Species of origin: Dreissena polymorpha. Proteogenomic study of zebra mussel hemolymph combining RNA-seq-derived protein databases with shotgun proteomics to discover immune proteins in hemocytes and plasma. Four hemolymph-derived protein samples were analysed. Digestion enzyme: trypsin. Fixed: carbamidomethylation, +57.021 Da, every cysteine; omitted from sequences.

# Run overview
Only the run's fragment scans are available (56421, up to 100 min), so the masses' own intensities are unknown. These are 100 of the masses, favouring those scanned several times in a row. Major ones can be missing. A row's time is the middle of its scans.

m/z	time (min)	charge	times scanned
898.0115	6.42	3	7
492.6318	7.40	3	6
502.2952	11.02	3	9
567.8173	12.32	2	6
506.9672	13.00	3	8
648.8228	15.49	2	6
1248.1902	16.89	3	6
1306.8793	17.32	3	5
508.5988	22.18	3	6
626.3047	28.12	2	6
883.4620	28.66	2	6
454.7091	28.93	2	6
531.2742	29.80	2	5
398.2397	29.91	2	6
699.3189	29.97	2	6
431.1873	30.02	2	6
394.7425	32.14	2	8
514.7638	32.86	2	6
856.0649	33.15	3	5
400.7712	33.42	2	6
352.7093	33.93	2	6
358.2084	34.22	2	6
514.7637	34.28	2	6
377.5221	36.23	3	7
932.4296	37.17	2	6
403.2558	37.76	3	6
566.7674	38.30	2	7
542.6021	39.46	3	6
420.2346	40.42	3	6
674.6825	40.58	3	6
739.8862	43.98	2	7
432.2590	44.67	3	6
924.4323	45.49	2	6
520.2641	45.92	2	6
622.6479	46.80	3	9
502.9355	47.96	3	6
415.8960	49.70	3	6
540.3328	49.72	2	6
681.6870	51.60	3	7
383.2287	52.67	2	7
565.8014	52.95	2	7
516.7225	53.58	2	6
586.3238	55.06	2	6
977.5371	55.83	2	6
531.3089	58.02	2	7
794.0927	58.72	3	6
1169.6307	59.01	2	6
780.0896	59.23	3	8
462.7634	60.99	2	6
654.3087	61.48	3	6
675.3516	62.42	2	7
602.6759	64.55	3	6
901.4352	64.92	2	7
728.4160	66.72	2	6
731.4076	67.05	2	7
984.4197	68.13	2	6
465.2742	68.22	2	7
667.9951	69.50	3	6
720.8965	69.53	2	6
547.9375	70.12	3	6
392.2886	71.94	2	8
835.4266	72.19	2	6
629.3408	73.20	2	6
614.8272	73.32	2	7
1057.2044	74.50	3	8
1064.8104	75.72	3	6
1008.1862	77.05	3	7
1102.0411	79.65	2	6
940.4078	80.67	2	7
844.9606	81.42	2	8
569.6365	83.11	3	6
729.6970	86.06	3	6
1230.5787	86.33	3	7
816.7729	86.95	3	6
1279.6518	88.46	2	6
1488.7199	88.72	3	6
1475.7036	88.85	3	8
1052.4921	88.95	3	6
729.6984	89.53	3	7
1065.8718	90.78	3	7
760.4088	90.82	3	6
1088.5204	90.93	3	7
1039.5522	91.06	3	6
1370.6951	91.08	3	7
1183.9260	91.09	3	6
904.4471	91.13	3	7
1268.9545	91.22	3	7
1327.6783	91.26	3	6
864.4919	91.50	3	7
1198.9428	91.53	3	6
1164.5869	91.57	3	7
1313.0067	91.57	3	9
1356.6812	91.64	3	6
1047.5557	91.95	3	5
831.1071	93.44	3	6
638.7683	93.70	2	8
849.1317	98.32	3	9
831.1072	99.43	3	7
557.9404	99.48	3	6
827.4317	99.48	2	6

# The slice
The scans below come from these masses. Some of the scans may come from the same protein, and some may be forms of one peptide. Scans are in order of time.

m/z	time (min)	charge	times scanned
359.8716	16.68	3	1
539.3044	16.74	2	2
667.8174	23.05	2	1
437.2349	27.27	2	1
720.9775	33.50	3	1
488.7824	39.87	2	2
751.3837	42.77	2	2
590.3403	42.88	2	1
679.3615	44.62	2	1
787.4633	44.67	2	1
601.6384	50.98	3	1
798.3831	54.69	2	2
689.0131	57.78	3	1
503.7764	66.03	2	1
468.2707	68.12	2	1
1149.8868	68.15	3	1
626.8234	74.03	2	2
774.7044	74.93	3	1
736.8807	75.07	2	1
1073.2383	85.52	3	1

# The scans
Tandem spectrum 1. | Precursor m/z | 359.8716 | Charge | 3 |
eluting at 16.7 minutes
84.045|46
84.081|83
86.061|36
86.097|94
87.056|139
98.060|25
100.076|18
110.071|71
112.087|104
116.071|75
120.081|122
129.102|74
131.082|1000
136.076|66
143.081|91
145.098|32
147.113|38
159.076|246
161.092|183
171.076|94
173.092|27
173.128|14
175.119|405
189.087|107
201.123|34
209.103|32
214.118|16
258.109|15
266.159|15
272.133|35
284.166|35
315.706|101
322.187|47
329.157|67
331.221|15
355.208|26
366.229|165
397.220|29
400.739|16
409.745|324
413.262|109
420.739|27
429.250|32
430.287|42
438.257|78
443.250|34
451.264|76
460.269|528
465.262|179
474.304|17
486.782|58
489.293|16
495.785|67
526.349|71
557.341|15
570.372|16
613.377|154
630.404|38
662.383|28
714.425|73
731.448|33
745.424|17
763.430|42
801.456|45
Proposed sequence: SATSTSIVRR (prob. 99%)
Source protein: SUEL-type lectin domain-containing protein (DPMN_111319, A0A9D4QNP7)
Annotation:
84.045|46 (unknown)
84.081|83 (unknown)
86.061|36 (unknown)
86.097|94 (immonium L/I)
87.056|139 (unknown)
98.060|25 (unknown)
100.076|18 (unknown)
110.071|71 (unknown)
112.087|104 (immonium R-NH3)
116.071|75 (unknown)
120.081|122 (unknown)
129.102|74 (unknown)
131.082|1000 (a2)
136.076|66 (unknown)
143.081|91 (unknown)
145.098|32 (internal AT-CO)
147.113|38 (unknown)
159.076|246 (b2)
161.092|183 (internal TS-CO)
171.076|94 (internal TS-H2O)
173.092|27 (internal AT)
173.128|14 (internal SI-CO)
175.119|405 (y1)
189.087|107 (internal TS)
201.123|34 (internal SI)
209.103|32 (unknown)
214.118|16 (unknown)
258.109|15 (unknown)
266.159|15 (unknown)
272.133|35 (unknown)
284.166|35 (unknown)
315.706|101 (y5 2+)
322.187|47 (unknown)
329.157|67 (unknown)
331.221|15 (y2)
355.208|26 (unknown)
366.229|165 (y6 2+)
397.220|29 (unknown)
400.739|16 (y7-H2O 2+)
409.745|324 (y7 2+)
413.262|109 (y3-NH3)
420.739|27 (unknown)
429.250|32 (unknown)
430.287|42 (y3)
438.257|78 (unknown)
443.250|34 (unknown)
451.264|76 (y8-H2O 2+)
460.269|528 (y8 2+)
465.262|179 (unknown)
474.304|17 (unknown)
486.782|58 (y9-H2O 2+)
489.293|16 (unknown)
495.785|67 (y9 2+)
526.349|71 (y4-NH3)
557.341|15 (unknown)
570.372|16 (unknown)
613.377|154 (y5-NH3)
630.404|38 (y5)
662.383|28 (unknown)
714.425|73 (y6-NH3)
731.448|33 (y6)
745.424|17 (unknown)
763.430|42 (unknown)
801.456|45 (y7-NH3)

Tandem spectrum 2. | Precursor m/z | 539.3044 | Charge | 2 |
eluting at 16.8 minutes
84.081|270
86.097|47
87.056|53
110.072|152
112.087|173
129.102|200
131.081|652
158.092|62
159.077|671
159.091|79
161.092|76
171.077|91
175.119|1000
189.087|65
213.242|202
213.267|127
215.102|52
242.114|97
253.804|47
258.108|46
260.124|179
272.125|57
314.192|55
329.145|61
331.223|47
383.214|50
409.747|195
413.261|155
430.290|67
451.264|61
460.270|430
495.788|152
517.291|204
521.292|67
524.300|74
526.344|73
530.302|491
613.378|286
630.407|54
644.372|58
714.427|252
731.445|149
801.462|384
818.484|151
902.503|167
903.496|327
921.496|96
The same neutral mass as scan 1, in a different charge state and at about the same time. Recurring here: scan 1's y1, y2, y3, y5, y6, y7 2+, y8 2+ and y9 2+.
Proposed sequence: SATSTSIVRR (prob. 99%)
Source protein: SUEL-type lectin domain-containing protein (DPMN_111319, A0A9D4QNP7)
Annotation:
84.081|270 (unknown)
86.097|47 (immonium L/I)
87.056|53 (unknown)
110.072|152 (unknown)
112.087|173 (immonium R-NH3)
129.102|200 (unknown)
131.081|652 (a2)
158.092|62 (y1-NH3)
159.077|671 (b2)
159.091|79 (unknown)
161.092|76 (internal TS-CO)
171.077|91 (internal TS-H2O)
175.119|1000 (y1)
189.087|65 (internal TS)
213.242|202 (unknown)
213.267|127 (unknown)
215.102|52 (unknown)
242.114|97 (b3-H2O)
253.804|47 (unknown)
258.108|46 (unknown)
260.124|179 (b3)
272.125|57 (unknown)
314.192|55 (y2-NH3)
329.145|61 (b4-H2O)
331.223|47 (y2)
383.214|50 (unknown)
409.747|195 (y7 2+)
413.261|155 (y3-NH3)
430.290|67 (y3)
451.264|61 (y8-H2O 2+)
460.270|430 (y8 2+)
495.788|152 (y9 2+)
517.291|204 (unknown)
521.292|67 (unknown)
524.300|74 (unknown)
526.344|73 (y4-NH3)
530.302|491 (p-H2O 2+)
613.378|286 (y5-NH3)
630.407|54 (y5)
644.372|58 (unknown)
714.427|252 (y6-NH3)
731.445|149 (y6)
801.462|384 (y7-NH3)
818.484|151 (y7)
902.503|167 (y8-NH3)
903.496|327 (b9)
921.496|96 (unknown)

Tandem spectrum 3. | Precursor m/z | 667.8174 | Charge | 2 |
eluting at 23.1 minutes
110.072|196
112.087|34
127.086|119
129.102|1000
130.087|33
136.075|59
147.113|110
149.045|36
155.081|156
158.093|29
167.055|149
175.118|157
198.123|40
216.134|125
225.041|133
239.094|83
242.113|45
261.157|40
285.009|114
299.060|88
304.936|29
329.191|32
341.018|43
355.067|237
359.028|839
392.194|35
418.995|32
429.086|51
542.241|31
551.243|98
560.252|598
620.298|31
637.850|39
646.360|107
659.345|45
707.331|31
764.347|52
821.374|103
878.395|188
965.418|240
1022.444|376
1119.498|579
Proposed sequence: SKPGSGGGSAGMWR (prob. 99%)
Source protein: Protein transport protein Sec61 subunit beta (DPMN_067779, A0A9D4BLM1)
Annotation:
110.072|196 (unknown)
112.087|34 (immonium R-NH3)
127.086|119 (internal PG-CO)
129.102|1000 (unknown)
130.087|33 (unknown)
136.075|59 (unknown)
147.113|110 (unknown)
149.045|36 (unknown)
155.081|156 (internal PG)
158.093|29 (y1-NH3)
167.055|149 (unknown)
175.118|157 (y1)
198.123|40 (b2-H2O)
216.134|125 (b2)
225.041|133 (unknown)
239.094|83 (unknown)
242.113|45 (internal PGS)
261.157|40 (unknown)
285.009|114 (unknown)
299.060|88 (unknown)
304.936|29 (unknown)
329.191|32 (unknown)
341.018|43 (unknown)
355.067|237 (unknown)
359.028|839 (unknown)
392.194|35 (unknown)
418.995|32 (unknown)
429.086|51 (unknown)
542.241|31 (unknown)
551.243|98 (y12-H2O 2+)
560.252|598 (y12 2+)
620.298|31 (y5)
637.850|39 (unknown)
646.360|107 (unknown)
659.345|45 (unknown)
707.331|31 (y6)
764.347|52 (y7)
821.374|103 (y8)
878.395|188 (y9)
965.418|240 (y10)
1022.444|376 (y11)
1119.498|579 (y12)

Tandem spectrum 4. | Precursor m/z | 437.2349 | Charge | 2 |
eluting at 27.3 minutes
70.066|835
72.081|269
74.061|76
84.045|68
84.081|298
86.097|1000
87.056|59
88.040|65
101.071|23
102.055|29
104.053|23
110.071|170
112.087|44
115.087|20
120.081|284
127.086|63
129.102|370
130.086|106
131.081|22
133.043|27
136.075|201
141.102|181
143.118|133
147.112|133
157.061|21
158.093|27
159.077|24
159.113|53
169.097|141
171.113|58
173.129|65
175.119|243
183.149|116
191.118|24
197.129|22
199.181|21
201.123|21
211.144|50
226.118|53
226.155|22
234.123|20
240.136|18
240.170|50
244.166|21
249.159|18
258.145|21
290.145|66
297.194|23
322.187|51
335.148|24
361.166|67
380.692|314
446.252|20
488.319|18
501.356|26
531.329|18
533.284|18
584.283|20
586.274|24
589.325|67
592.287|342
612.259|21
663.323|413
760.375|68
Proposed sequence: LPAGVTCR (prob. 95%)
Source protein: Chitin-binding type-4 domain-containing protein (DPMN_153369, A0A9D4FNR9)
Annotation:
70.066|835 (immonium P)
72.081|269 (immonium V)
74.061|76 (immonium T)
84.045|68 (unknown)
84.081|298 (unknown)
86.097|1000 (immonium L/I)
87.056|59 (unknown)
88.040|65 (unknown)
101.071|23 (unknown)
102.055|29 (unknown)
104.053|23 (unknown)
110.071|170 (unknown)
112.087|44 (immonium R-NH3)
115.087|20 (unknown)
120.081|284 (unknown)
127.086|63 (unknown)
129.102|370 (unknown)
130.086|106 (unknown)
131.081|22 (unknown)
133.043|27 (immonium C(cam))
136.075|201 (unknown)
141.102|181 (internal PA-CO)
143.118|133 (unknown)
147.112|133 (unknown)
157.061|21 (unknown)
158.093|27 (y1-NH3)
159.077|24 (unknown)
159.113|53 (unknown)
169.097|141 (internal PA)
171.113|58 (unknown)
173.129|65 (internal VT-CO)
175.119|243 (y1)
183.149|116 (a2)
191.118|24 (unknown)
197.129|22 (unknown)
199.181|21 (unknown)
201.123|21 (internal VT)
211.144|50 (b2)
226.118|53 (internal PAG)
226.155|22 (unknown)
234.123|20 (unknown)
240.136|18 (internal GVT-H2O)
240.170|50 (unknown)
244.166|21 (unknown)
249.159|18 (unknown)
258.145|21 (internal GVT)
290.145|66 (unknown)
297.194|23 (unknown)
322.187|51 (unknown)
335.148|24 (y2)
361.166|67 (unknown)
380.692|314 (y7 2+)
446.252|20 (unknown)
488.319|18 (unknown)
501.356|26 (unknown)
531.329|18 (unknown)
533.284|18 (unknown)
584.283|20 (unknown)
586.274|24 (unknown)
589.325|67 (unknown)
592.287|342 (y5)
612.259|21 (unknown)
663.323|413 (y6)
760.375|68 (y7)

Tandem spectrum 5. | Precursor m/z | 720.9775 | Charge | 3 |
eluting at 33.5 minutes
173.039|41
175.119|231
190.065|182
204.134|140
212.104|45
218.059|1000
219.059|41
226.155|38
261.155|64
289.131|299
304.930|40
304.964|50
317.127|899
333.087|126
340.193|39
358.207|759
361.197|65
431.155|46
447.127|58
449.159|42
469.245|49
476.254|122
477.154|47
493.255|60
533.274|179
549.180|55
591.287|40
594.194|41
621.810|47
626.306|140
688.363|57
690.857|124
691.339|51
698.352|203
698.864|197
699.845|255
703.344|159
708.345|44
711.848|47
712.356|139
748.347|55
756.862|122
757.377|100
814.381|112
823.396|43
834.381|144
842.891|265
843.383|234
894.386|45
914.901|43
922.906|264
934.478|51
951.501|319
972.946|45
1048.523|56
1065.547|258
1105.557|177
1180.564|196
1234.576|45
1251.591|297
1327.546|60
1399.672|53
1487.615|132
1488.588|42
Proposed sequence: CGVCGDNFADNPRPNEPGGK (prob. 99%)
Source protein: Chitin-binding type-4 domain-containing protein (DPMN_153369, A0A9D4FNR9)
Annotation:
173.039|41 (unknown)
175.119|231 (unknown)
190.065|182 (a2)
204.134|140 (y2)
212.104|45 (internal NP)
218.059|1000 (b2)
219.059|41 (unknown)
226.155|38 (unknown)
261.155|64 (y3)
289.131|299 (a3)
304.930|40 (unknown)
304.964|50 (unknown)
317.127|899 (b3)
333.087|126 (internal CGD)
340.193|39 (unknown)
358.207|759 (y4)
361.197|65 (unknown)
431.155|46 (unknown)
447.127|58 (internal CGDN)
449.159|42 (unknown)
469.245|49 (y5-H2O)
476.254|122 (y9 2+)
477.154|47 (b4)
493.255|60 (unknown)
533.274|179 (y10 2+)
549.180|55 (unknown)
591.287|40 (unknown)
594.194|41 (unknown)
621.810|47 (unknown)
626.306|140 (y12 2+)
688.363|57 (unknown)
690.857|124 (unknown)
691.339|51 (y13-NH3 2+)
698.352|203 (y7)
698.864|197 (unknown)
699.845|255 (y13 2+)
703.344|159 (unknown)
708.345|44 (unknown)
711.848|47 (unknown)
712.356|139 (unknown)
748.347|55 (y14-NH3 2+)
756.862|122 (y14 2+)
757.377|100 (unknown)
814.381|112 (y15 2+)
823.396|43 (unknown)
834.381|144 (y16-NH3 2+)
842.891|265 (y16 2+)
843.383|234 (unknown)
894.386|45 (unknown)
914.901|43 (unknown)
922.906|264 (y17 2+)
934.478|51 (y9-NH3)
951.501|319 (y9)
972.946|45 (unknown)
1048.523|56 (y10-NH3)
1065.547|258 (y10)
1105.557|177 (unknown)
1180.564|196 (y11)
1234.576|45 (y12-NH3)
1251.591|297 (y12)
1327.546|60 (unknown)
1399.672|53 (unknown)
1487.615|132 (unknown)
1488.588|42 (unknown)

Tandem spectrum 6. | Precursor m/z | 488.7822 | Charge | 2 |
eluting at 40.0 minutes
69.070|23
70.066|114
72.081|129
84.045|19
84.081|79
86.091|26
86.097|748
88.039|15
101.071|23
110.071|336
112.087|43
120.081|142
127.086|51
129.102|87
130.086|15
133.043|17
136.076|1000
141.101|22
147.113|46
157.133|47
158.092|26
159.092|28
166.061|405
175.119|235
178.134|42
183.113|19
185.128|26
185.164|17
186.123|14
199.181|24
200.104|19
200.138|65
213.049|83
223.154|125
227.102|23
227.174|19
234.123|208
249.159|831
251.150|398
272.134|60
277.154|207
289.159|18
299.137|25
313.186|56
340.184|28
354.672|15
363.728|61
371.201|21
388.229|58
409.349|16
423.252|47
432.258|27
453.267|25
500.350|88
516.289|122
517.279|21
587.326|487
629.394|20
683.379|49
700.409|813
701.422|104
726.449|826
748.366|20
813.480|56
Proposed sequence: YIIAQVNR (prob. 99%)
Source protein: Acetyl-CoA hydrolase (DPMN_118907, A0A9D4GI90)
Annotation:
69.070|23 (unknown)
70.066|114 (unknown)
72.081|129 (immonium V)
84.045|19 (immonium Q-NH3)
84.081|79 (unknown)
86.091|26 (unknown)
86.097|748 (immonium L/I)
88.039|15 (unknown)
101.071|23 (immonium Q)
110.071|336 (unknown)
112.087|43 (immonium R-NH3)
120.081|142 (unknown)
127.086|51 (unknown)
129.102|87 (unknown)
130.086|15 (unknown)
133.043|17 (unknown)
136.076|1000 (immonium Y)
141.101|22 (unknown)
147.113|46 (unknown)
157.133|47 (internal IA-CO)
158.092|26 (y1-NH3)
159.092|28 (unknown)
166.061|405 (unknown)
175.119|235 (y1)
178.134|42 (unknown)
183.113|19 (unknown)
185.128|26 (internal IA)
185.164|17 (unknown)
186.123|14 (unknown)
199.181|24 (internal II-CO)
200.104|19 (internal AQ)
200.138|65 (unknown)
213.049|83 (unknown)
223.154|125 (unknown)
227.102|23 (unknown)
227.174|19 (internal II)
234.123|208 (unknown)
249.159|831 (a2)
251.150|398 (unknown)
272.134|60 (y2-NH3)
277.154|207 (b2)
289.159|18 (y2)
299.137|25 (unknown)
313.186|56 (internal IAQ)
340.184|28 (unknown)
354.672|15 (unknown)
363.728|61 (unknown)
371.201|21 (y3-NH3)
388.229|58 (y3)
409.349|16 (unknown)
423.252|47 (unknown)
432.258|27 (unknown)
453.267|25 (unknown)
500.350|88 (unknown)
516.289|122 (y4)
517.279|21 (unknown)
587.326|487 (y5)
629.394|20 (unknown)
683.379|49 (y6-NH3)
700.409|813 (y6)
701.422|104 (unknown)
726.449|826 (unknown)
748.366|20 (unknown)
813.480|56 (unknown)

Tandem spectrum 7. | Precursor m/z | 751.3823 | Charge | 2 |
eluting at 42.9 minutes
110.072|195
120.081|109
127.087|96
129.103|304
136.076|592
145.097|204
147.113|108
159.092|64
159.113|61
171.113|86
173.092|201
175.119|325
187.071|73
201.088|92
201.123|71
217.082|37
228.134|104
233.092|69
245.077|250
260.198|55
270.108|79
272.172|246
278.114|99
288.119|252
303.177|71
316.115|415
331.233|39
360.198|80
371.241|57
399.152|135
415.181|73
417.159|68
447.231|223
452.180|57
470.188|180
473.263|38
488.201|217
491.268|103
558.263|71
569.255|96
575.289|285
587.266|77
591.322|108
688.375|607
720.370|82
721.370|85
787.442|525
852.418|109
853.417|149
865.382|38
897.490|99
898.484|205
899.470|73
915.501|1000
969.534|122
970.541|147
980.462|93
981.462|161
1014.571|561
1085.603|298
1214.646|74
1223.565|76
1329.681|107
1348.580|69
Proposed sequence: TADEAVQVIQSGQR (prob. 99%)
Source protein: Acetyl-CoA hydrolase (DPMN_118907, A0A9D4GI90)
Annotation:
110.072|195 (unknown)
120.081|109 (unknown)
127.087|96 (unknown)
129.103|304 (unknown)
136.076|592 (unknown)
145.097|204 (a2)
147.113|108 (unknown)
159.092|64 (unknown)
159.113|61 (unknown)
171.113|86 (internal AV)
173.092|201 (b2)
175.119|325 (y1)
187.071|73 (internal AD)
201.088|92 (internal EA)
201.123|71 (unknown)
217.082|37 (internal DE-CO)
228.134|104 (internal VQ)
233.092|69 (unknown)
245.077|250 (internal DE)
260.198|55 (unknown)
270.108|79 (b3-H2O)
272.172|246 (unknown)
278.114|99 (unknown)
288.119|252 (b3)
303.177|71 (y2)
316.115|415 (internal ADE)
331.233|39 (unknown)
360.198|80 (y3)
371.241|57 (unknown)
399.152|135 (b4-H2O)
415.181|73 (internal DEAV)
417.159|68 (b4)
447.231|223 (y4)
452.180|57 (unknown)
470.188|180 (b5-H2O)
473.263|38 (unknown)
488.201|217 (b5)
491.268|103 (unknown)
558.263|71 (y5-NH3)
569.255|96 (b6-H2O)
575.289|285 (y5)
587.266|77 (b6)
591.322|108 (unknown)
688.375|607 (y6)
720.370|82 (unknown)
721.370|85 (unknown)
787.442|525 (y7)
852.418|109 (unknown)
853.417|149 (unknown)
865.382|38 (unknown)
897.490|99 (y8-H2O)
898.484|205 (y8-NH3)
899.470|73 (unknown)
915.501|1000 (y8)
969.534|122 (unknown)
970.541|147 (unknown)
980.462|93 (unknown)
981.462|161 (unknown)
1014.571|561 (y9)
1085.603|298 (y10)
1214.646|74 (y11)
1223.565|76 (unknown)
1329.681|107 (y12)
1348.580|69 (unknown)

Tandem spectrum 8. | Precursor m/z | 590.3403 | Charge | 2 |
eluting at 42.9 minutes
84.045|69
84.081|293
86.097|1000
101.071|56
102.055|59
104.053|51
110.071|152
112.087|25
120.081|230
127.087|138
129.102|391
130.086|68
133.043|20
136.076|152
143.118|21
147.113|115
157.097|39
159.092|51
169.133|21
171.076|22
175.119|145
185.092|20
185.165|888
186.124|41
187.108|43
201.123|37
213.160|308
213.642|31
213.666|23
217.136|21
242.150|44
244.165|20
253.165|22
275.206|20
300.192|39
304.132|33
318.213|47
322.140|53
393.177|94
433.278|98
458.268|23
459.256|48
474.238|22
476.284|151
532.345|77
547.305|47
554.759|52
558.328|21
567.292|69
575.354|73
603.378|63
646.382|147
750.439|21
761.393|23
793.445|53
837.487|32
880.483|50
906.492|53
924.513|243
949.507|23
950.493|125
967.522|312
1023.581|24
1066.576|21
Proposed sequence: IVSSFAVGTK[Carbamyl]K (prob. 90%)
Source protein: Acetyl-CoA hydrolase (DPMN_118907, A0A9D4GI90)
Annotation:
84.045|69 (unknown)
84.081|293 (immonium K-NH3)
86.097|1000 (immonium L/I)
101.071|56 (unknown)
102.055|59 (unknown)
104.053|51 (unknown)
110.071|152 (unknown)
112.087|25 (unknown)
120.081|230 (immonium F)
127.087|138 (unknown)
129.102|391 (y1-H2O)
130.086|68 (y1-NH3)
133.043|20 (unknown)
136.076|152 (unknown)
143.118|21 (unknown)
147.113|115 (y1)
157.097|39 (internal VG)
159.092|51 (unknown)
169.133|21 (unknown)
171.076|22 (unknown)
175.119|145 (unknown)
185.092|20 (unknown)
185.165|888 (a2)
186.124|41 (unknown)
187.108|43 (internal VS)
201.123|37 (unknown)
213.160|308 (b2)
213.642|31 (unknown)
213.666|23 (unknown)
217.136|21 (unknown)
242.150|44 (unknown)
244.165|20 (unknown)
253.165|22 (unknown)
275.206|20 (unknown)
300.192|39 (b3)
304.132|33 (unknown)
318.213|47 (y2)
322.140|53 (internal SSF)
393.177|94 (internal SSFA)
433.278|98 (unknown)
458.268|23 (y4-H2O)
459.256|48 (y4-NH3)
474.238|22 (unknown)
476.284|151 (y4)
532.345|77 (unknown)
547.305|47 (unknown)
554.759|52 (unknown)
558.328|21 (y5-NH3)
567.292|69 (unknown)
575.354|73 (y5)
603.378|63 (unknown)
646.382|147 (y6)
750.439|21 (unknown)
761.393|23 (unknown)
793.445|53 (y7)
837.487|32 (unknown)
880.483|50 (y8)
906.492|53 (unknown)
924.513|243 (unknown)
949.507|23 (y9-H2O)
950.493|125 (y9-NH3)
967.522|312 (y9)
1023.581|24 (unknown)
1066.576|21 (y10)

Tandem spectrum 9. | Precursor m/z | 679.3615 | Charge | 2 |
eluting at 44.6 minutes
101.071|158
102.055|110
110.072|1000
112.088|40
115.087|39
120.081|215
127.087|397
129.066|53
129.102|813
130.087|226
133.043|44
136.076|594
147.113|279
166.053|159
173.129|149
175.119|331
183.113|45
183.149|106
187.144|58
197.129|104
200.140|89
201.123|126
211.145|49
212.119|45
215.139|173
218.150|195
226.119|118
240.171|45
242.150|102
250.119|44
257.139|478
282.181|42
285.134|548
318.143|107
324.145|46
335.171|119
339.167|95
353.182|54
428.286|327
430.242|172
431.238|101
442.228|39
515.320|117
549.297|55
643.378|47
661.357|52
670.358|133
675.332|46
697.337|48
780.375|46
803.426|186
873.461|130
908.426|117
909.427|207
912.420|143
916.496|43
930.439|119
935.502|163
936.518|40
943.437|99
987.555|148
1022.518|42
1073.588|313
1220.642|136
Proposed sequence: HFSLTEQSPLAK (prob. 99%)
Source protein: Homogentisate 1,2-dioxygenase C-terminal domain-containing protein (DPMN_052067, A0A9D4CJ10)
Annotation:
101.071|158 (immonium Q)
102.055|110 (immonium E)
110.072|1000 (immonium H)
112.088|40 (unknown)
115.087|39 (unknown)
120.081|215 (immonium F)
127.087|397 (unknown)
129.066|53 (unknown)
129.102|813 (y1-H2O)
130.087|226 (y1-NH3)
133.043|44 (unknown)
136.076|594 (unknown)
147.113|279 (y1)
166.053|159 (unknown)
173.129|149 (unknown)
175.119|331 (unknown)
183.113|45 (unknown)
183.149|106 (internal PL-CO)
187.144|58 (internal LT-CO)
197.129|104 (internal LT-H2O)
200.140|89 (y2-H2O)
201.123|126 (y2-NH3)
211.145|49 (internal PL)
212.119|45 (unknown)
215.139|173 (internal LT)
218.150|195 (y2)
226.119|118 (unknown)
240.171|45 (unknown)
242.150|102 (unknown)
250.119|44 (unknown)
257.139|478 (a2)
282.181|42 (internal PLA)
285.134|548 (b2)
318.143|107 (unknown)
324.145|46 (unknown)
335.171|119 (unknown)
339.167|95 (unknown)
353.182|54 (unknown)
428.286|327 (y4)
430.242|172 (unknown)
431.238|101 (unknown)
442.228|39 (unknown)
515.320|117 (y5)
549.297|55 (unknown)
643.378|47 (y6)
661.357|52 (unknown)
670.358|133 (p-H2O 2+)
675.332|46 (unknown)
697.337|48 (b6-H2O)
780.375|46 (unknown)
803.426|186 (unknown)
873.461|130 (y8)
908.426|117 (unknown)
909.427|207 (unknown)
912.420|143 (b8-H2O)
916.496|43 (unknown)
930.439|119 (b8)
935.502|163 (unknown)
936.518|40 (unknown)
943.437|99 (unknown)
987.555|148 (unknown)
1022.518|42 (unknown)
1073.588|313 (y10)
1220.642|136 (y11)

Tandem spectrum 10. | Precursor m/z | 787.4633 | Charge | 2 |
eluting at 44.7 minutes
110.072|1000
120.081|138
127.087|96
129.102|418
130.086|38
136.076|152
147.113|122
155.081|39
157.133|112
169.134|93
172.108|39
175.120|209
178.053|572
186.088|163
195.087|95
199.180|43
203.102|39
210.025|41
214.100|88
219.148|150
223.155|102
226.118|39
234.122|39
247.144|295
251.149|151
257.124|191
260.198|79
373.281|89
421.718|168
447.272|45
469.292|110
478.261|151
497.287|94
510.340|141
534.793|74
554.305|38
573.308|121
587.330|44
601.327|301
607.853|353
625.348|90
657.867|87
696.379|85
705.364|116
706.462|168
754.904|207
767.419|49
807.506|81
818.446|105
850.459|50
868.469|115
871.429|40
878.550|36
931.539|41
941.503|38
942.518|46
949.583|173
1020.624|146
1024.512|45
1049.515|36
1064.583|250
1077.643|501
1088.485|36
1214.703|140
Proposed sequence: VFIHGAAATPVHLIK (prob. 99%)
Source protein: Acetyl-CoA hydrolase (DPMN_118907, A0A9D4GI90)
Annotation:
110.072|1000 (immonium H)
120.081|138 (immonium F)
127.087|96 (unknown)
129.102|418 (y1-H2O)
130.086|38 (y1-NH3)
136.076|152 (unknown)
147.113|122 (y1)
155.081|39 (unknown)
157.133|112 (unknown)
169.134|93 (unknown)
172.108|39 (unknown)
175.120|209 (unknown)
178.053|572 (unknown)
186.088|163 (unknown)
195.087|95 (internal HG)
199.180|43 (unknown)
203.102|39 (unknown)
210.025|41 (unknown)
214.100|88 (unknown)
219.148|150 (a2)
223.155|102 (internal IH-CO)
226.118|39 (unknown)
234.122|39 (unknown)
247.144|295 (b2)
251.149|151 (internal IH)
257.124|191 (unknown)
260.198|79 (y2)
373.281|89 (y3)
421.718|168 (unknown)
447.272|45 (internal PVHL)
469.292|110 (a4)
478.261|151 (unknown)
497.287|94 (b4)
510.340|141 (y4)
534.793|74 (unknown)
554.305|38 (b5)
573.308|121 (unknown)
587.330|44 (unknown)
601.327|301 (b12 2+)
607.853|353 (y12 2+)
625.348|90 (b6)
657.867|87 (b13 2+)
696.379|85 (b7)
705.364|116 (unknown)
706.462|168 (y6)
754.904|207 (unknown)
767.419|49 (b8)
807.506|81 (y7)
818.446|105 (unknown)
850.459|50 (b9-H2O)
868.469|115 (b9)
871.429|40 (unknown)
878.550|36 (y8)
931.539|41 (unknown)
941.503|38 (unknown)
942.518|46 (unknown)
949.583|173 (y9)
1020.624|146 (y10)
1024.512|45 (unknown)
1049.515|36 (unknown)
1064.583|250 (b11)
1077.643|501 (y11)
1088.485|36 (unknown)
1214.703|140 (y12)

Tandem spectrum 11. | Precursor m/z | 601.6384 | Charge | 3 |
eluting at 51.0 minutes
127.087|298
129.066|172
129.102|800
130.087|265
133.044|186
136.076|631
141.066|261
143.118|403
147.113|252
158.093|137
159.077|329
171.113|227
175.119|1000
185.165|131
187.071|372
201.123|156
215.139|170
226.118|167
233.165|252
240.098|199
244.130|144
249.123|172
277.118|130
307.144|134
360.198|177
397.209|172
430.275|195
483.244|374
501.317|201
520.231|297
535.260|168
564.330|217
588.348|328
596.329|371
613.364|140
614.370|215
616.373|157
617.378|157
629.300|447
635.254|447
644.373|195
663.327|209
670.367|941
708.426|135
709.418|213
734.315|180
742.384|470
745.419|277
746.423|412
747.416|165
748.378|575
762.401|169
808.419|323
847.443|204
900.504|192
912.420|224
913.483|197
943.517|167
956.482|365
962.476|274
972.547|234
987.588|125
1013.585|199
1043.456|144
Proposed sequence: GEFEPDRYVILGNHR at M+1 (prob. 99%)
Source protein: Uncharacterized protein (DPMN_095519, A0A9D4L7J0)
Annotation:
127.087|298 (unknown)
129.066|172 (unknown)
129.102|800 (unknown)
130.087|265 (unknown)
133.044|186 (unknown)
136.076|631 (immonium Y)
141.066|261 (unknown)
143.118|403 (unknown)
147.113|252 (unknown)
158.093|137 (y1-NH3)
159.077|329 (a2)
171.113|227 (unknown)
175.119|1000 (y1)
185.165|131 (unknown)
187.071|372 (b2)
201.123|156 (unknown)
215.139|170 (unknown)
226.118|167 (unknown)
233.165|252 (unknown)
240.098|199 (unknown)
244.130|144 (unknown)
249.123|172 (unknown)
277.118|130 (unknown)
307.144|134 (unknown)
360.198|177 (unknown)
397.209|172 (unknown)
430.275|195 (unknown)
483.244|374 (y4)
501.317|201 (unknown)
520.231|297 (unknown)
535.260|168 (unknown)
564.330|217 (y9 2+)
588.348|328 (unknown)
596.329|371 (y5)
613.364|140 (unknown)
614.370|215 (unknown)
616.373|157 (unknown)
617.378|157 (unknown)
629.300|447 (unknown)
635.254|447 (unknown)
644.373|195 (unknown)
663.327|209 (unknown)
670.367|941 (y11 2+)
708.426|135 (unknown)
709.418|213 (y6)
734.315|180 (unknown)
742.384|470 (unknown)
745.419|277 (unknown)
746.423|412 (unknown)
747.416|165 (unknown)
748.378|575 (unknown)
762.401|169 (unknown)
808.419|323 (y13 2+)
847.443|204 (unknown)
900.504|192 (unknown)
912.420|224 (unknown)
913.483|197 (unknown)
943.517|167 (unknown)
956.482|365 (unknown)
962.476|274 (unknown)
972.547|234 (unknown)
987.588|125 (unknown)
1013.585|199 (unknown)
1043.456|144 (unknown)

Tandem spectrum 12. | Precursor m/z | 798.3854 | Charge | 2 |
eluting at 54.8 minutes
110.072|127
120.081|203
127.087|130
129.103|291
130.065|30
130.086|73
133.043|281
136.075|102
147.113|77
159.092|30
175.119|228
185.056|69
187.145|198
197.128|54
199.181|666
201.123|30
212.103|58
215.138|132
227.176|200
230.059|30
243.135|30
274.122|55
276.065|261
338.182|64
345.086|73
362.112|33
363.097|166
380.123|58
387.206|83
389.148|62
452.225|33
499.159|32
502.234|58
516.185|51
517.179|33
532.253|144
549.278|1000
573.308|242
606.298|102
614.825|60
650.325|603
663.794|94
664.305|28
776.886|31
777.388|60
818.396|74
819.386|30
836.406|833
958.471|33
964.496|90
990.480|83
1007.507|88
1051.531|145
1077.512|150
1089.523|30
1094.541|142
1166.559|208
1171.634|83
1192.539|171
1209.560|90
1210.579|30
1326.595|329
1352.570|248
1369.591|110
Proposed sequence: IICDSK[Carbamyl]WTPNYR (prob. 90%)
Source protein: SUEL-type lectin domain-containing protein (DPMN_111319, A0A9D4QNP7)
Annotation:
110.072|127 (unknown)
120.081|203 (unknown)
127.087|130 (unknown)
129.103|291 (unknown)
130.065|30 (unknown)
130.086|73 (unknown)
133.043|281 (immonium C(cam))
136.075|102 (immonium Y)
147.113|77 (unknown)
159.092|30 (immonium W)
175.119|228 (y1)
185.056|69 (unknown)
187.145|198 (unknown)
197.128|54 (unknown)
199.181|666 (a2)
201.123|30 (unknown)
212.103|58 (internal PN)
215.138|132 (unknown)
227.176|200 (b2)
230.059|30 (unknown)
243.135|30 (unknown)
274.122|55 (internal IC)
276.065|261 (internal CD)
338.182|64 (y2)
345.086|73 (internal CDS-H2O)
362.112|33 (unknown)
363.097|166 (internal CDS)
380.123|58 (unknown)
387.206|83 (b3)
389.148|62 (internal ICD)
452.225|33 (y3)
499.159|32 (unknown)
502.234|58 (b4)
516.185|51 (unknown)
517.179|33 (unknown)
532.253|144 (y4-NH3)
549.278|1000 (y4)
573.308|242 (unknown)
606.298|102 (unknown)
614.825|60 (unknown)
650.325|603 (y5)
663.794|94 (unknown)
664.305|28 (unknown)
776.886|31 (unknown)
777.388|60 (unknown)
818.396|74 (y6-H2O)
819.386|30 (y6-NH3)
836.406|833 (y6)
958.471|33 (unknown)
964.496|90 (unknown)
990.480|83 (y7-NH3)
1007.507|88 (y7)
1051.531|145 (unknown)
1077.512|150 (y8-NH3)
1089.523|30 (unknown)
1094.541|142 (y8)
1166.559|208 (unknown)
1171.634|83 (unknown)
1192.539|171 (y9-NH3)
1209.560|90 (y9)
1210.579|30 (unknown)
1326.595|329 (unknown)
1352.570|248 (y10-NH3)
1369.591|110 (y10)

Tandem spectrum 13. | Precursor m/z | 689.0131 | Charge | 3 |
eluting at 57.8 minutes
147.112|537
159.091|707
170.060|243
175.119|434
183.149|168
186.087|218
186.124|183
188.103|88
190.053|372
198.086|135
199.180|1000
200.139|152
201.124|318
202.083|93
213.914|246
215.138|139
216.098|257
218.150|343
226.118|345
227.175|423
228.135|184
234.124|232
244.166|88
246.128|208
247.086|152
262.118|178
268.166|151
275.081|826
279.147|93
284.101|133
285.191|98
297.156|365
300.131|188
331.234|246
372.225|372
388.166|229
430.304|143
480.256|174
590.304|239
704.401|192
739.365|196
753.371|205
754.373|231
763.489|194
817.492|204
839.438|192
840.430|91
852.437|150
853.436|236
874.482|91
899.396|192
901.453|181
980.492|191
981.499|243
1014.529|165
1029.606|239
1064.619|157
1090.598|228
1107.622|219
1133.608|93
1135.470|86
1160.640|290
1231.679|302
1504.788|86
Proposed sequence: NCIGQNFAMNEEKVVLAK (prob. 99%)
Source protein: Cytochrome P450 (DPMN_035140, A0A9D4M6Z3)
Annotation:
147.112|537 (y1)
159.091|707 (unknown)
170.060|243 (unknown)
175.119|434 (unknown)
183.149|168 (unknown)
186.087|218 (unknown)
186.124|183 (unknown)
188.103|88 (unknown)
190.053|372 (unknown)
198.086|135 (unknown)
199.180|1000 (unknown)
200.139|152 (y2-H2O)
201.124|318 (y2-NH3)
202.083|93 (unknown)
213.914|246 (unknown)
215.138|139 (unknown)
216.098|257 (unknown)
218.150|343 (y2)
226.118|345 (unknown)
227.175|423 (unknown)
228.135|184 (unknown)
234.124|232 (unknown)
244.166|88 (unknown)
246.128|208 (unknown)
247.086|152 (a2)
262.118|178 (unknown)
268.166|151 (unknown)
275.081|826 (b2)
279.147|93 (unknown)
284.101|133 (unknown)
285.191|98 (unknown)
297.156|365 (unknown)
300.131|188 (internal GQN)
331.234|246 (y3)
372.225|372 (unknown)
388.166|229 (b3)
430.304|143 (y4)
480.256|174 (unknown)
590.304|239 (unknown)
704.401|192 (unknown)
739.365|196 (unknown)
753.371|205 (unknown)
754.373|231 (unknown)
763.489|194 (unknown)
817.492|204 (unknown)
839.438|192 (y15 2+)
840.430|91 (unknown)
852.437|150 (unknown)
853.436|236 (unknown)
874.482|91 (unknown)
899.396|192 (unknown)
901.453|181 (unknown)
980.492|191 (unknown)
981.499|243 (unknown)
1014.529|165 (unknown)
1029.606|239 (y9)
1064.619|157 (unknown)
1090.598|228 (unknown)
1107.622|219 (unknown)
1133.608|93 (unknown)
1135.470|86 (unknown)
1160.640|290 (y10)
1231.679|302 (y11)
1504.788|86 (unknown)

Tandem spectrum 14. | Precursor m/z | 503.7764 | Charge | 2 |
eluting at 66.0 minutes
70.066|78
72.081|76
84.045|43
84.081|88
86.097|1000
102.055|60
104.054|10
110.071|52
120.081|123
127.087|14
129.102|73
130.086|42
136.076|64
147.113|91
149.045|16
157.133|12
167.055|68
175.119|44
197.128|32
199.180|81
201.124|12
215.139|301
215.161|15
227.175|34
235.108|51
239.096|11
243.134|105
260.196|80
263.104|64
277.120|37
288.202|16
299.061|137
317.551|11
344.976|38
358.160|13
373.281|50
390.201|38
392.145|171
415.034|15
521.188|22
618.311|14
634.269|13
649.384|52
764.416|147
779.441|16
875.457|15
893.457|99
Proposed sequence: LEDFELLK (prob. 99%)
Source protein: Uncharacterized protein (DPMN_095519, A0A9D4L7J0)
Annotation:
70.066|78 (unknown)
72.081|76 (unknown)
84.045|43 (immonium E-H2O)
84.081|88 (immonium K-NH3)
86.097|1000 (immonium L/I)
102.055|60 (immonium E)
104.054|10 (unknown)
110.071|52 (unknown)
120.081|123 (immonium F)
127.087|14 (unknown)
129.102|73 (y1-H2O)
130.086|42 (y1-NH3)
136.076|64 (unknown)
147.113|91 (y1)
149.045|16 (unknown)
157.133|12 (unknown)
167.055|68 (unknown)
175.119|44 (unknown)
197.128|32 (unknown)
199.180|81 (internal LL-CO)
201.124|12 (unknown)
215.139|301 (a2)
215.161|15 (unknown)
227.175|34 (internal LL)
235.108|51 (internal DF-CO)
239.096|11 (unknown)
243.134|105 (b2)
260.196|80 (y2)
263.104|64 (internal DF)
277.120|37 (internal FE)
288.202|16 (unknown)
299.061|137 (unknown)
317.551|11 (unknown)
344.976|38 (unknown)
358.160|13 (b3)
373.281|50 (y3)
390.201|38 (internal FEL)
392.145|171 (internal EDF)
415.034|15 (unknown)
521.188|22 (internal EDFE)
618.311|14 (unknown)
634.269|13 (b5)
649.384|52 (y5)
764.416|147 (y6)
779.441|16 (unknown)
875.457|15 (y7-H2O)
893.457|99 (y7)

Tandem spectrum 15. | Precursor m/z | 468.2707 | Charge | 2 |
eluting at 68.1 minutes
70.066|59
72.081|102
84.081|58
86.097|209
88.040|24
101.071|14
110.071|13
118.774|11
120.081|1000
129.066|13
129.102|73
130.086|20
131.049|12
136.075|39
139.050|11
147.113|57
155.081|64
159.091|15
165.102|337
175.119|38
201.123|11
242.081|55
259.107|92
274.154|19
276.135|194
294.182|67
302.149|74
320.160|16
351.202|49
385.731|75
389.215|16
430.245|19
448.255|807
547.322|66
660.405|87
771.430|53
Proposed sequence: FQLVPGFK (prob. 99%)
Source protein: Cytochrome P450 (DPMN_035140, A0A9D4M6Z3)
Annotation:
70.066|59 (immonium P)
72.081|102 (immonium V)
84.081|58 (immonium K-NH3)
86.097|209 (immonium L/I)
88.040|24 (unknown)
101.071|14 (immonium Q)
110.071|13 (unknown)
118.774|11 (unknown)
120.081|1000 (immonium F)
129.066|13 (unknown)
129.102|73 (y1-H2O)
130.086|20 (y1-NH3)
131.049|12 (unknown)
136.075|39 (unknown)
139.050|11 (unknown)
147.113|57 (y1)
155.081|64 (internal PG)
159.091|15 (unknown)
165.102|337 (unknown)
175.119|38 (unknown)
201.123|11 (unknown)
242.081|55 (unknown)
259.107|92 (b2-NH3)
274.154|19 (unknown)
276.135|194 (b2)
294.182|67 (y2)
302.149|74 (internal PGF)
320.160|16 (unknown)
351.202|49 (y3)
385.731|75 (unknown)
389.215|16 (b3)
430.245|19 (y4-H2O)
448.255|807 (y4)
547.322|66 (y5)
660.405|87 (y6)
771.430|53 (unknown)

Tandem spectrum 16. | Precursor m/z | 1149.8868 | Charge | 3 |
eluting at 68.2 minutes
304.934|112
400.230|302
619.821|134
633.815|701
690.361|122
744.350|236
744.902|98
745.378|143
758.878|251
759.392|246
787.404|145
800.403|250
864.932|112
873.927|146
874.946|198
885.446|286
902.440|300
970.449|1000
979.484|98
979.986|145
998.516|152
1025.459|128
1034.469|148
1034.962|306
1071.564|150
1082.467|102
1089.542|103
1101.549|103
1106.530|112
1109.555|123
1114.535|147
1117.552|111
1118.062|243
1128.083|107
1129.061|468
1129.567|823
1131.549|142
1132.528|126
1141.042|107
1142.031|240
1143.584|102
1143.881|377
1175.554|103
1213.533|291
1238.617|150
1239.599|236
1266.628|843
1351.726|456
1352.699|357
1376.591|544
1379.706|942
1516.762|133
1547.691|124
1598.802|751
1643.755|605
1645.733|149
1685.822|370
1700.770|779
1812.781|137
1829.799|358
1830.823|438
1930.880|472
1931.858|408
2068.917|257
Proposed sequence: SANIRDVELMHIHTEGPGLYNEPEYAGMFR at M+1 (prob. 90%)
Source protein: Acetyl-CoA hydrolase (DPMN_118907, A0A9D4GI90)
Annotation:
304.934|112 (unknown)
400.230|302 (unknown)
619.821|134 (unknown)
633.815|701 (b11 2+)
690.361|122 (b12 2+)
744.350|236 (y6)
744.902|98 (unknown)
745.378|143 (unknown)
758.878|251 (b13 2+)
759.392|246 (unknown)
787.404|145 (unknown)
800.403|250 (b14-H2O 2+)
864.932|112 (b15-H2O 2+)
873.927|146 (b15 2+)
874.946|198 (unknown)
885.446|286 (b8)
902.440|300 (b16 2+)
970.449|1000 (y8)
979.484|98 (b18 2+)
979.986|145 (b18 2+ isotope)
998.516|152 (b9)
1025.459|128 (y18-H2O 2+)
1034.469|148 (y18 2+)
1034.962|306 (y18 2+ isotope)
1071.564|150 (unknown)
1082.467|102 (y9-NH3)
1089.542|103 (unknown)
1101.549|103 (unknown)
1106.530|112 (unknown)
1109.555|123 (unknown)
1114.535|147 (unknown)
1117.552|111 (b20 2+)
1118.062|243 (b20 2+ isotope)
1128.083|107 (unknown)
1129.061|468 (unknown)
1129.567|823 (b10)
1131.549|142 (unknown)
1132.528|126 (unknown)
1141.042|107 (unknown)
1142.031|240 (unknown)
1143.584|102 (unknown)
1143.881|377 (p-NH3 3+)
1175.554|103 (unknown)
1213.533|291 (y10)
1238.617|150 (unknown)
1239.599|236 (unknown)
1266.628|843 (b11)
1351.726|456 (unknown)
1352.699|357 (unknown)
1376.591|544 (y11)
1379.706|942 (b12)
1516.762|133 (b13)
1547.691|124 (unknown)
1598.802|751 (unknown)
1643.755|605 (y14)
1645.733|149 (unknown)
1685.822|370 (unknown)
1700.770|779 (y15)
1812.781|137 (y16-NH3)
1829.799|358 (y16)
1830.823|438 (unknown)
1930.880|472 (y17)
1931.858|408 (unknown)
2068.917|257 (unknown)

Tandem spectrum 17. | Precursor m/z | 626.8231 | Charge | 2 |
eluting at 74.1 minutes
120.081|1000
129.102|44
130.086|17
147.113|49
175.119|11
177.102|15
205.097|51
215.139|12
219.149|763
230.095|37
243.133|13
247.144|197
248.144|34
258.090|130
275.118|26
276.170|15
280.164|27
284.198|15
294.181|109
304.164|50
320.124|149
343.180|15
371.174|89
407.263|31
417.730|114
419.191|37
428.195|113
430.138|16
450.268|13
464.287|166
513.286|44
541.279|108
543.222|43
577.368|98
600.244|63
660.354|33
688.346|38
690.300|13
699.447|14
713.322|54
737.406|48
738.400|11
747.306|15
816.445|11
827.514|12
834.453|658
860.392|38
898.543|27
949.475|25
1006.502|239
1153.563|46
Proposed sequence: VFGDPCIGIFK (prob. 99%)
Source protein: SUEL-type lectin domain-containing protein (DPMN_111319, A0A9D4QNP7)
Annotation:
120.081|1000 (immonium F)
129.102|44 (y1-H2O)
130.086|17 (y1-NH3)
147.113|49 (y1)
175.119|11 (unknown)
177.102|15 (internal FG-CO)
205.097|51 (internal FG)
215.139|12 (unknown)
219.149|763 (a2)
230.095|37 (internal PC-CO)
243.133|13 (unknown)
247.144|197 (b2)
248.144|34 (unknown)
258.090|130 (internal PC)
275.118|26 (unknown)
276.170|15 (a3)
280.164|27 (unknown)
284.198|15 (internal IGI)
294.181|109 (y2)
304.164|50 (b3)
320.124|149 (internal FGD)
343.180|15 (unknown)
371.174|89 (internal PCI)
407.263|31 (y3)
417.730|114 (y7 2+)
419.191|37 (b4)
428.195|113 (internal PCIG)
430.138|16 (internal GDPC)
450.268|13 (unknown)
464.287|166 (y4)
513.286|44 (unknown)
541.279|108 (internal PCIGI)
543.222|43 (unknown)
577.368|98 (y5)
600.244|63 (unknown)
660.354|33 (unknown)
688.346|38 (internal PCIGIF)
690.300|13 (unknown)
699.447|14 (unknown)
713.322|54 (unknown)
737.406|48 (y6)
738.400|11 (unknown)
747.306|15 (unknown)
816.445|11 (unknown)
827.514|12 (unknown)
834.453|658 (y7)
860.392|38 (unknown)
898.543|27 (unknown)
949.475|25 (y8)
1006.502|239 (y9)
1153.563|46 (y10)

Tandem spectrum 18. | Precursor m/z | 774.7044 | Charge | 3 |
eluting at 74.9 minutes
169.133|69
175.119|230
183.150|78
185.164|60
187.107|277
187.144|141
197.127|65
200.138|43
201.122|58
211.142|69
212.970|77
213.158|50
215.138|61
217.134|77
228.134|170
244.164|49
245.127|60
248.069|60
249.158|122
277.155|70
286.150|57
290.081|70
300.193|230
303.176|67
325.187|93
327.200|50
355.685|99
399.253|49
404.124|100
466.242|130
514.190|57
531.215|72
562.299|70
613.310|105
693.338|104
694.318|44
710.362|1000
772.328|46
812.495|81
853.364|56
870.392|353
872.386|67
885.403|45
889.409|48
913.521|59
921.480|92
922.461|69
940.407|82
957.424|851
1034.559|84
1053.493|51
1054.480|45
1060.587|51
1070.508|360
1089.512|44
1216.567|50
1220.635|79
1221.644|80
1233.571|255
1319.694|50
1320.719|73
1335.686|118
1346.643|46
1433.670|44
Proposed sequence: SVIVCENSSLYLSCPFYQR (prob. 99%)
Source protein: SUEL-type lectin domain-containing protein (DPMN_111319, A0A9D4QNP7)
Annotation:
169.133|69 (unknown)
175.119|230 (y1)
183.150|78 (unknown)
185.164|60 (internal VI-CO)
187.107|277 (b2)
187.144|141 (unknown)
197.127|65 (unknown)
200.138|43 (unknown)
201.122|58 (internal SL)
211.142|69 (unknown)
212.970|77 (unknown)
213.158|50 (internal VI)
215.138|61 (unknown)
217.134|77 (internal PF-CO)
228.134|170 (unknown)
244.164|49 (unknown)
245.127|60 (internal PF)
248.069|60 (internal SC)
249.158|122 (internal LY-CO)
277.155|70 (internal LY)
286.150|57 (y2-NH3)
290.081|70 (internal CE)
300.193|230 (b3)
303.176|67 (y2)
325.187|93 (unknown)
327.200|50 (unknown)
355.685|99 (y5 2+)
399.253|49 (unknown)
404.124|100 (internal CEN)
466.242|130 (y3)
514.190|57 (unknown)
531.215|72 (unknown)
562.299|70 (unknown)
613.310|105 (y4)
693.338|104 (y5-NH3)
694.318|44 (unknown)
710.362|1000 (y5)
772.328|46 (unknown)
812.495|81 (unknown)
853.364|56 (y6-NH3)
870.392|353 (y6)
872.386|67 (b8-NH3)
885.403|45 (unknown)
889.409|48 (b8)
913.521|59 (unknown)
921.480|92 (unknown)
922.461|69 (unknown)
940.407|82 (y7-NH3)
957.424|851 (y7)
1034.559|84 (unknown)
1053.493|51 (y8-NH3)
1054.480|45 (unknown)
1060.587|51 (unknown)
1070.508|360 (y8)
1089.512|44 (b10)
1216.567|50 (unknown)
1220.635|79 (unknown)
1221.644|80 (unknown)
1233.571|255 (y9)
1319.694|50 (unknown)
1320.719|73 (unknown)
1335.686|118 (unknown)
1346.643|46 (y10)
1433.670|44 (unknown)

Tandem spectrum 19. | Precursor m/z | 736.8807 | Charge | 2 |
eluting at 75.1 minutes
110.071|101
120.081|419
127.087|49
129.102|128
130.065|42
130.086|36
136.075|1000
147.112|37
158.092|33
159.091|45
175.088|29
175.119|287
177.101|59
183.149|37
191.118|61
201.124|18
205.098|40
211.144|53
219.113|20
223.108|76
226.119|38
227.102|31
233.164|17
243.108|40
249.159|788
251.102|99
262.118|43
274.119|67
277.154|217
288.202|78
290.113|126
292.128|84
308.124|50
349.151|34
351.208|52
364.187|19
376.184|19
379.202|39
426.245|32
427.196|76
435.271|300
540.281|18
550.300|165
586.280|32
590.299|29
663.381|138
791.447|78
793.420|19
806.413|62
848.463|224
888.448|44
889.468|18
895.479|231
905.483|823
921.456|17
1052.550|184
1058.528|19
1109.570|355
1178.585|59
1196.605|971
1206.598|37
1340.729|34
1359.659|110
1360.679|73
Proposed sequence: IYSGFGGQIDFIR (prob. 99%)
Source protein: Acetyl-CoA hydrolase (DPMN_118907, A0A9D4GI90)
Annotation:
110.071|101 (unknown)
120.081|419 (immonium F)
127.087|49 (unknown)
129.102|128 (unknown)
130.065|42 (unknown)
130.086|36 (unknown)
136.075|1000 (immonium Y)
147.112|37 (unknown)
158.092|33 (y1-NH3)
159.091|45 (unknown)
175.088|29 (unknown)
175.119|287 (y1)
177.101|59 (internal GF-CO)
183.149|37 (unknown)
191.118|61 (unknown)
201.124|18 (unknown)
205.098|40 (internal GF)
211.144|53 (unknown)
219.113|20 (unknown)
223.108|76 (internal YS-CO)
226.119|38 (unknown)
227.102|31 (unknown)
233.164|17 (unknown)
243.108|40 (internal GGQ)
249.159|788 (a2)
251.102|99 (internal YS)
262.118|43 (internal GFG)
274.119|67 (internal SGF-H2O)
277.154|217 (b2)
288.202|78 (y2)
290.113|126 (internal YSG-H2O)
292.128|84 (internal SGF)
308.124|50 (internal YSG)
349.151|34 (internal SGFG)
351.208|52 (unknown)
364.187|19 (b3)
376.184|19 (internal IDF)
379.202|39 (unknown)
426.245|32 (unknown)
427.196|76 (unknown)
435.271|300 (y3)
540.281|18 (unknown)
550.300|165 (y4)
586.280|32 (unknown)
590.299|29 (y11-NH3 2+)
663.381|138 (y5)
791.447|78 (y6)
793.420|19 (unknown)
806.413|62 (unknown)
848.463|224 (y7)
888.448|44 (y8-NH3)
889.468|18 (unknown)
895.479|231 (unknown)
905.483|823 (y8)
921.456|17 (unknown)
1052.550|184 (y9)
1058.528|19 (unknown)
1109.570|355 (y10)
1178.585|59 (y11-H2O)
1196.605|971 (y11)
1206.598|37 (unknown)
1340.729|34 (unknown)
1359.659|110 (y12)
1360.679|73 (unknown)

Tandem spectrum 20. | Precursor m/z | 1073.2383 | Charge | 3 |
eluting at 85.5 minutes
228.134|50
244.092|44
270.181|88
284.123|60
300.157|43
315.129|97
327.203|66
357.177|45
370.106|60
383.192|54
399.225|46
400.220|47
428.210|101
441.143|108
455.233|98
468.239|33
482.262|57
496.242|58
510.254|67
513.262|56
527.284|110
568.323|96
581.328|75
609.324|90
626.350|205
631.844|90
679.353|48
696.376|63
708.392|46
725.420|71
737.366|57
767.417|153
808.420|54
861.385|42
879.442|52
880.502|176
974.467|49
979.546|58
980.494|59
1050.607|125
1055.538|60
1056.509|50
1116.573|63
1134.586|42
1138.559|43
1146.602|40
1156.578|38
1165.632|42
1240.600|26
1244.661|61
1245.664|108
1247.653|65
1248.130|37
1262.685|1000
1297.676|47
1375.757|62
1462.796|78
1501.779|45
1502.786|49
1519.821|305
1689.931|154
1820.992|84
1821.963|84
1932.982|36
Proposed sequence: VVAENLVSDGATLQMGIGSIPDAVLAQLGNHK (prob. 99%)
Source protein: Acetyl-CoA hydrolase (DPMN_118907, A0A9D4GI90)
Annotation:
228.134|50 (internal NL)
244.092|44 (internal EN)
270.181|88 (b3)
284.123|60 (internal PDA)
300.157|43 (internal VAE)
315.129|97 (internal AEN)
327.203|66 (internal NLV)
357.177|45 (internal ENL)
370.106|60 (unknown)
383.192|54 (internal PDAV)
399.225|46 (b4)
400.220|47 (unknown)
428.210|101 (unknown)
441.143|108 (unknown)
455.233|98 (y4)
468.239|33 (unknown)
482.262|57 (unknown)
496.242|58 (b5-NH3)
510.254|67 (unknown)
513.262|56 (b5)
527.284|110 (unknown)
568.323|96 (y5)
581.328|75 (unknown)
609.324|90 (b6-NH3)
626.350|205 (b6)
631.844|90 (y12 2+)
679.353|48 (y6-NH3)
696.376|63 (y6)
708.392|46 (b7-NH3)
725.420|71 (b7)
737.366|57 (unknown)
767.417|153 (y7)
808.420|54 (unknown)
861.385|42 (unknown)
879.442|52 (unknown)
880.502|176 (y8)
974.467|49 (unknown)
979.546|58 (unknown)
980.494|59 (unknown)
1050.607|125 (y10)
1055.538|60 (b11)
1056.509|50 (unknown)
1116.573|63 (unknown)
1134.586|42 (unknown)
1138.559|43 (b12-H2O)
1146.602|40 (unknown)
1156.578|38 (b12)
1165.632|42 (y11)
1240.600|26 (unknown)
1244.661|61 (y12-H2O)
1245.664|108 (y12-NH3)
1247.653|65 (unknown)
1248.130|37 (unknown)
1262.685|1000 (y12)
1297.676|47 (unknown)
1375.757|62 (y13)
1462.796|78 (y14)
1501.779|45 (y30-NH3 2+)
1502.786|49 (y15-NH3)
1519.821|305 (y15)
1689.931|154 (y17)
1820.992|84 (y18)
1821.963|84 (unknown)
1932.982|36 (unknown)

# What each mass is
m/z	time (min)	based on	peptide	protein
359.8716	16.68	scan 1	SATSTSIVRR	SUEL-type lectin domain-containing protein (A0A9D4QNP7)
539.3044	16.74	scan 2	SATSTSIVRR	SUEL-type lectin domain-containing protein (A0A9D4QNP7)
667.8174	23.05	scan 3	SKPGSGGGSAGMWR	Protein transport protein Sec61 subunit beta (A0A9D4BLM1)
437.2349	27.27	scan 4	LPAGVTCR	Chitin-binding type-4 domain-containing protein (A0A9D4FNR9)
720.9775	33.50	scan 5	CGVCGDNFADNPRPNEPGGK	Chitin-binding type-4 domain-containing protein (A0A9D4FNR9)
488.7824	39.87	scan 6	YIIAQVNR	Acetyl-CoA hydrolase (A0A9D4GI90)
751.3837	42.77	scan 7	TADEAVQVIQSGQR	Acetyl-CoA hydrolase (A0A9D4GI90)
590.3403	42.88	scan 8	IVSSFAVGTK[Carbamyl]K	Acetyl-CoA hydrolase (A0A9D4GI90)
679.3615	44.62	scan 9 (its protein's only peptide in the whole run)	HFSLTEQSPLAK	Homogentisate 1,2-dioxygenase C-terminal domain-containing protein (A0A9D4CJ10) (rests on one peptide)
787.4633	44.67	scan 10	VFIHGAAATPVHLIK	Acetyl-CoA hydrolase (A0A9D4GI90)
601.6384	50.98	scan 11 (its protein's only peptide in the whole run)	GEFEPDRYVILGNHR at M+1	Uncharacterized protein (A0A9D4L7J0) (rests on one peptide)
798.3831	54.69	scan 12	IICDSK[Carbamyl]WTPNYR	SUEL-type lectin domain-containing protein (A0A9D4QNP7)
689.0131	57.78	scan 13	NCIGQNFAMNEEKVVLAK	Cytochrome P450 (A0A9D4M6Z3)
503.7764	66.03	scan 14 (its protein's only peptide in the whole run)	LEDFELLK	Uncharacterized protein (A0A9D4L7J0) (rests on one peptide)
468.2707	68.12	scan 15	FQLVPGFK	Cytochrome P450 (A0A9D4M6Z3)
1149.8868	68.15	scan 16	SANIRDVELMHIHTEGPGLYNEPEYAGMFR at M+1	Acetyl-CoA hydrolase (A0A9D4GI90)
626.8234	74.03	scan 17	VFGDPCIGIFK	SUEL-type lectin domain-containing protein (A0A9D4QNP7)
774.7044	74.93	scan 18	SVIVCENSSLYLSCPFYQR	SUEL-type lectin domain-containing protein (A0A9D4QNP7)
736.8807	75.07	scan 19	IYSGFGGQIDFIR	Acetyl-CoA hydrolase (A0A9D4GI90)
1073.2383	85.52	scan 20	VVAENLVSDGATLQMGIGSIPDAVLAQLGNHK	Acetyl-CoA hydrolase (A0A9D4GI90)

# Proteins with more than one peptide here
- Scans 1, 2, 12, 17 and 18: 4 peptides of SUEL-type lectin domain-containing protein (DPMN_111319, A0A9D4QNP7). These scans cover residues 22-40, 55-66, 71-80 and 96-106 of its 115 residues.
- Scans 4 and 5: 2 peptides of Chitin-binding type-4 domain-containing protein (DPMN_153369, A0A9D4FNR9). These scans cover residues 148-167 and 245-252 of its 362 residues.
- Scans 6, 7, 8, 10, 16, 19 and 20: 7 peptides of Acetyl-CoA hydrolase (DPMN_118907, A0A9D4GI90). These scans cover residues 46-74, 82-111, 185-192, 236-267, 301-311 and 366-378 of its 411 residues.
- Scans 11 and 14: 2 peptides of Uncharacterized protein (DPMN_095519, A0A9D4L7J0). These scans cover residues 190-197 and 367-381 of its 516 residues.
- Scans 13 and 15: 2 peptides of Cytochrome P450 (DPMN_035140, A0A9D4M6Z3). These scans cover residues 469-486 and 493-500 of its 531 residues.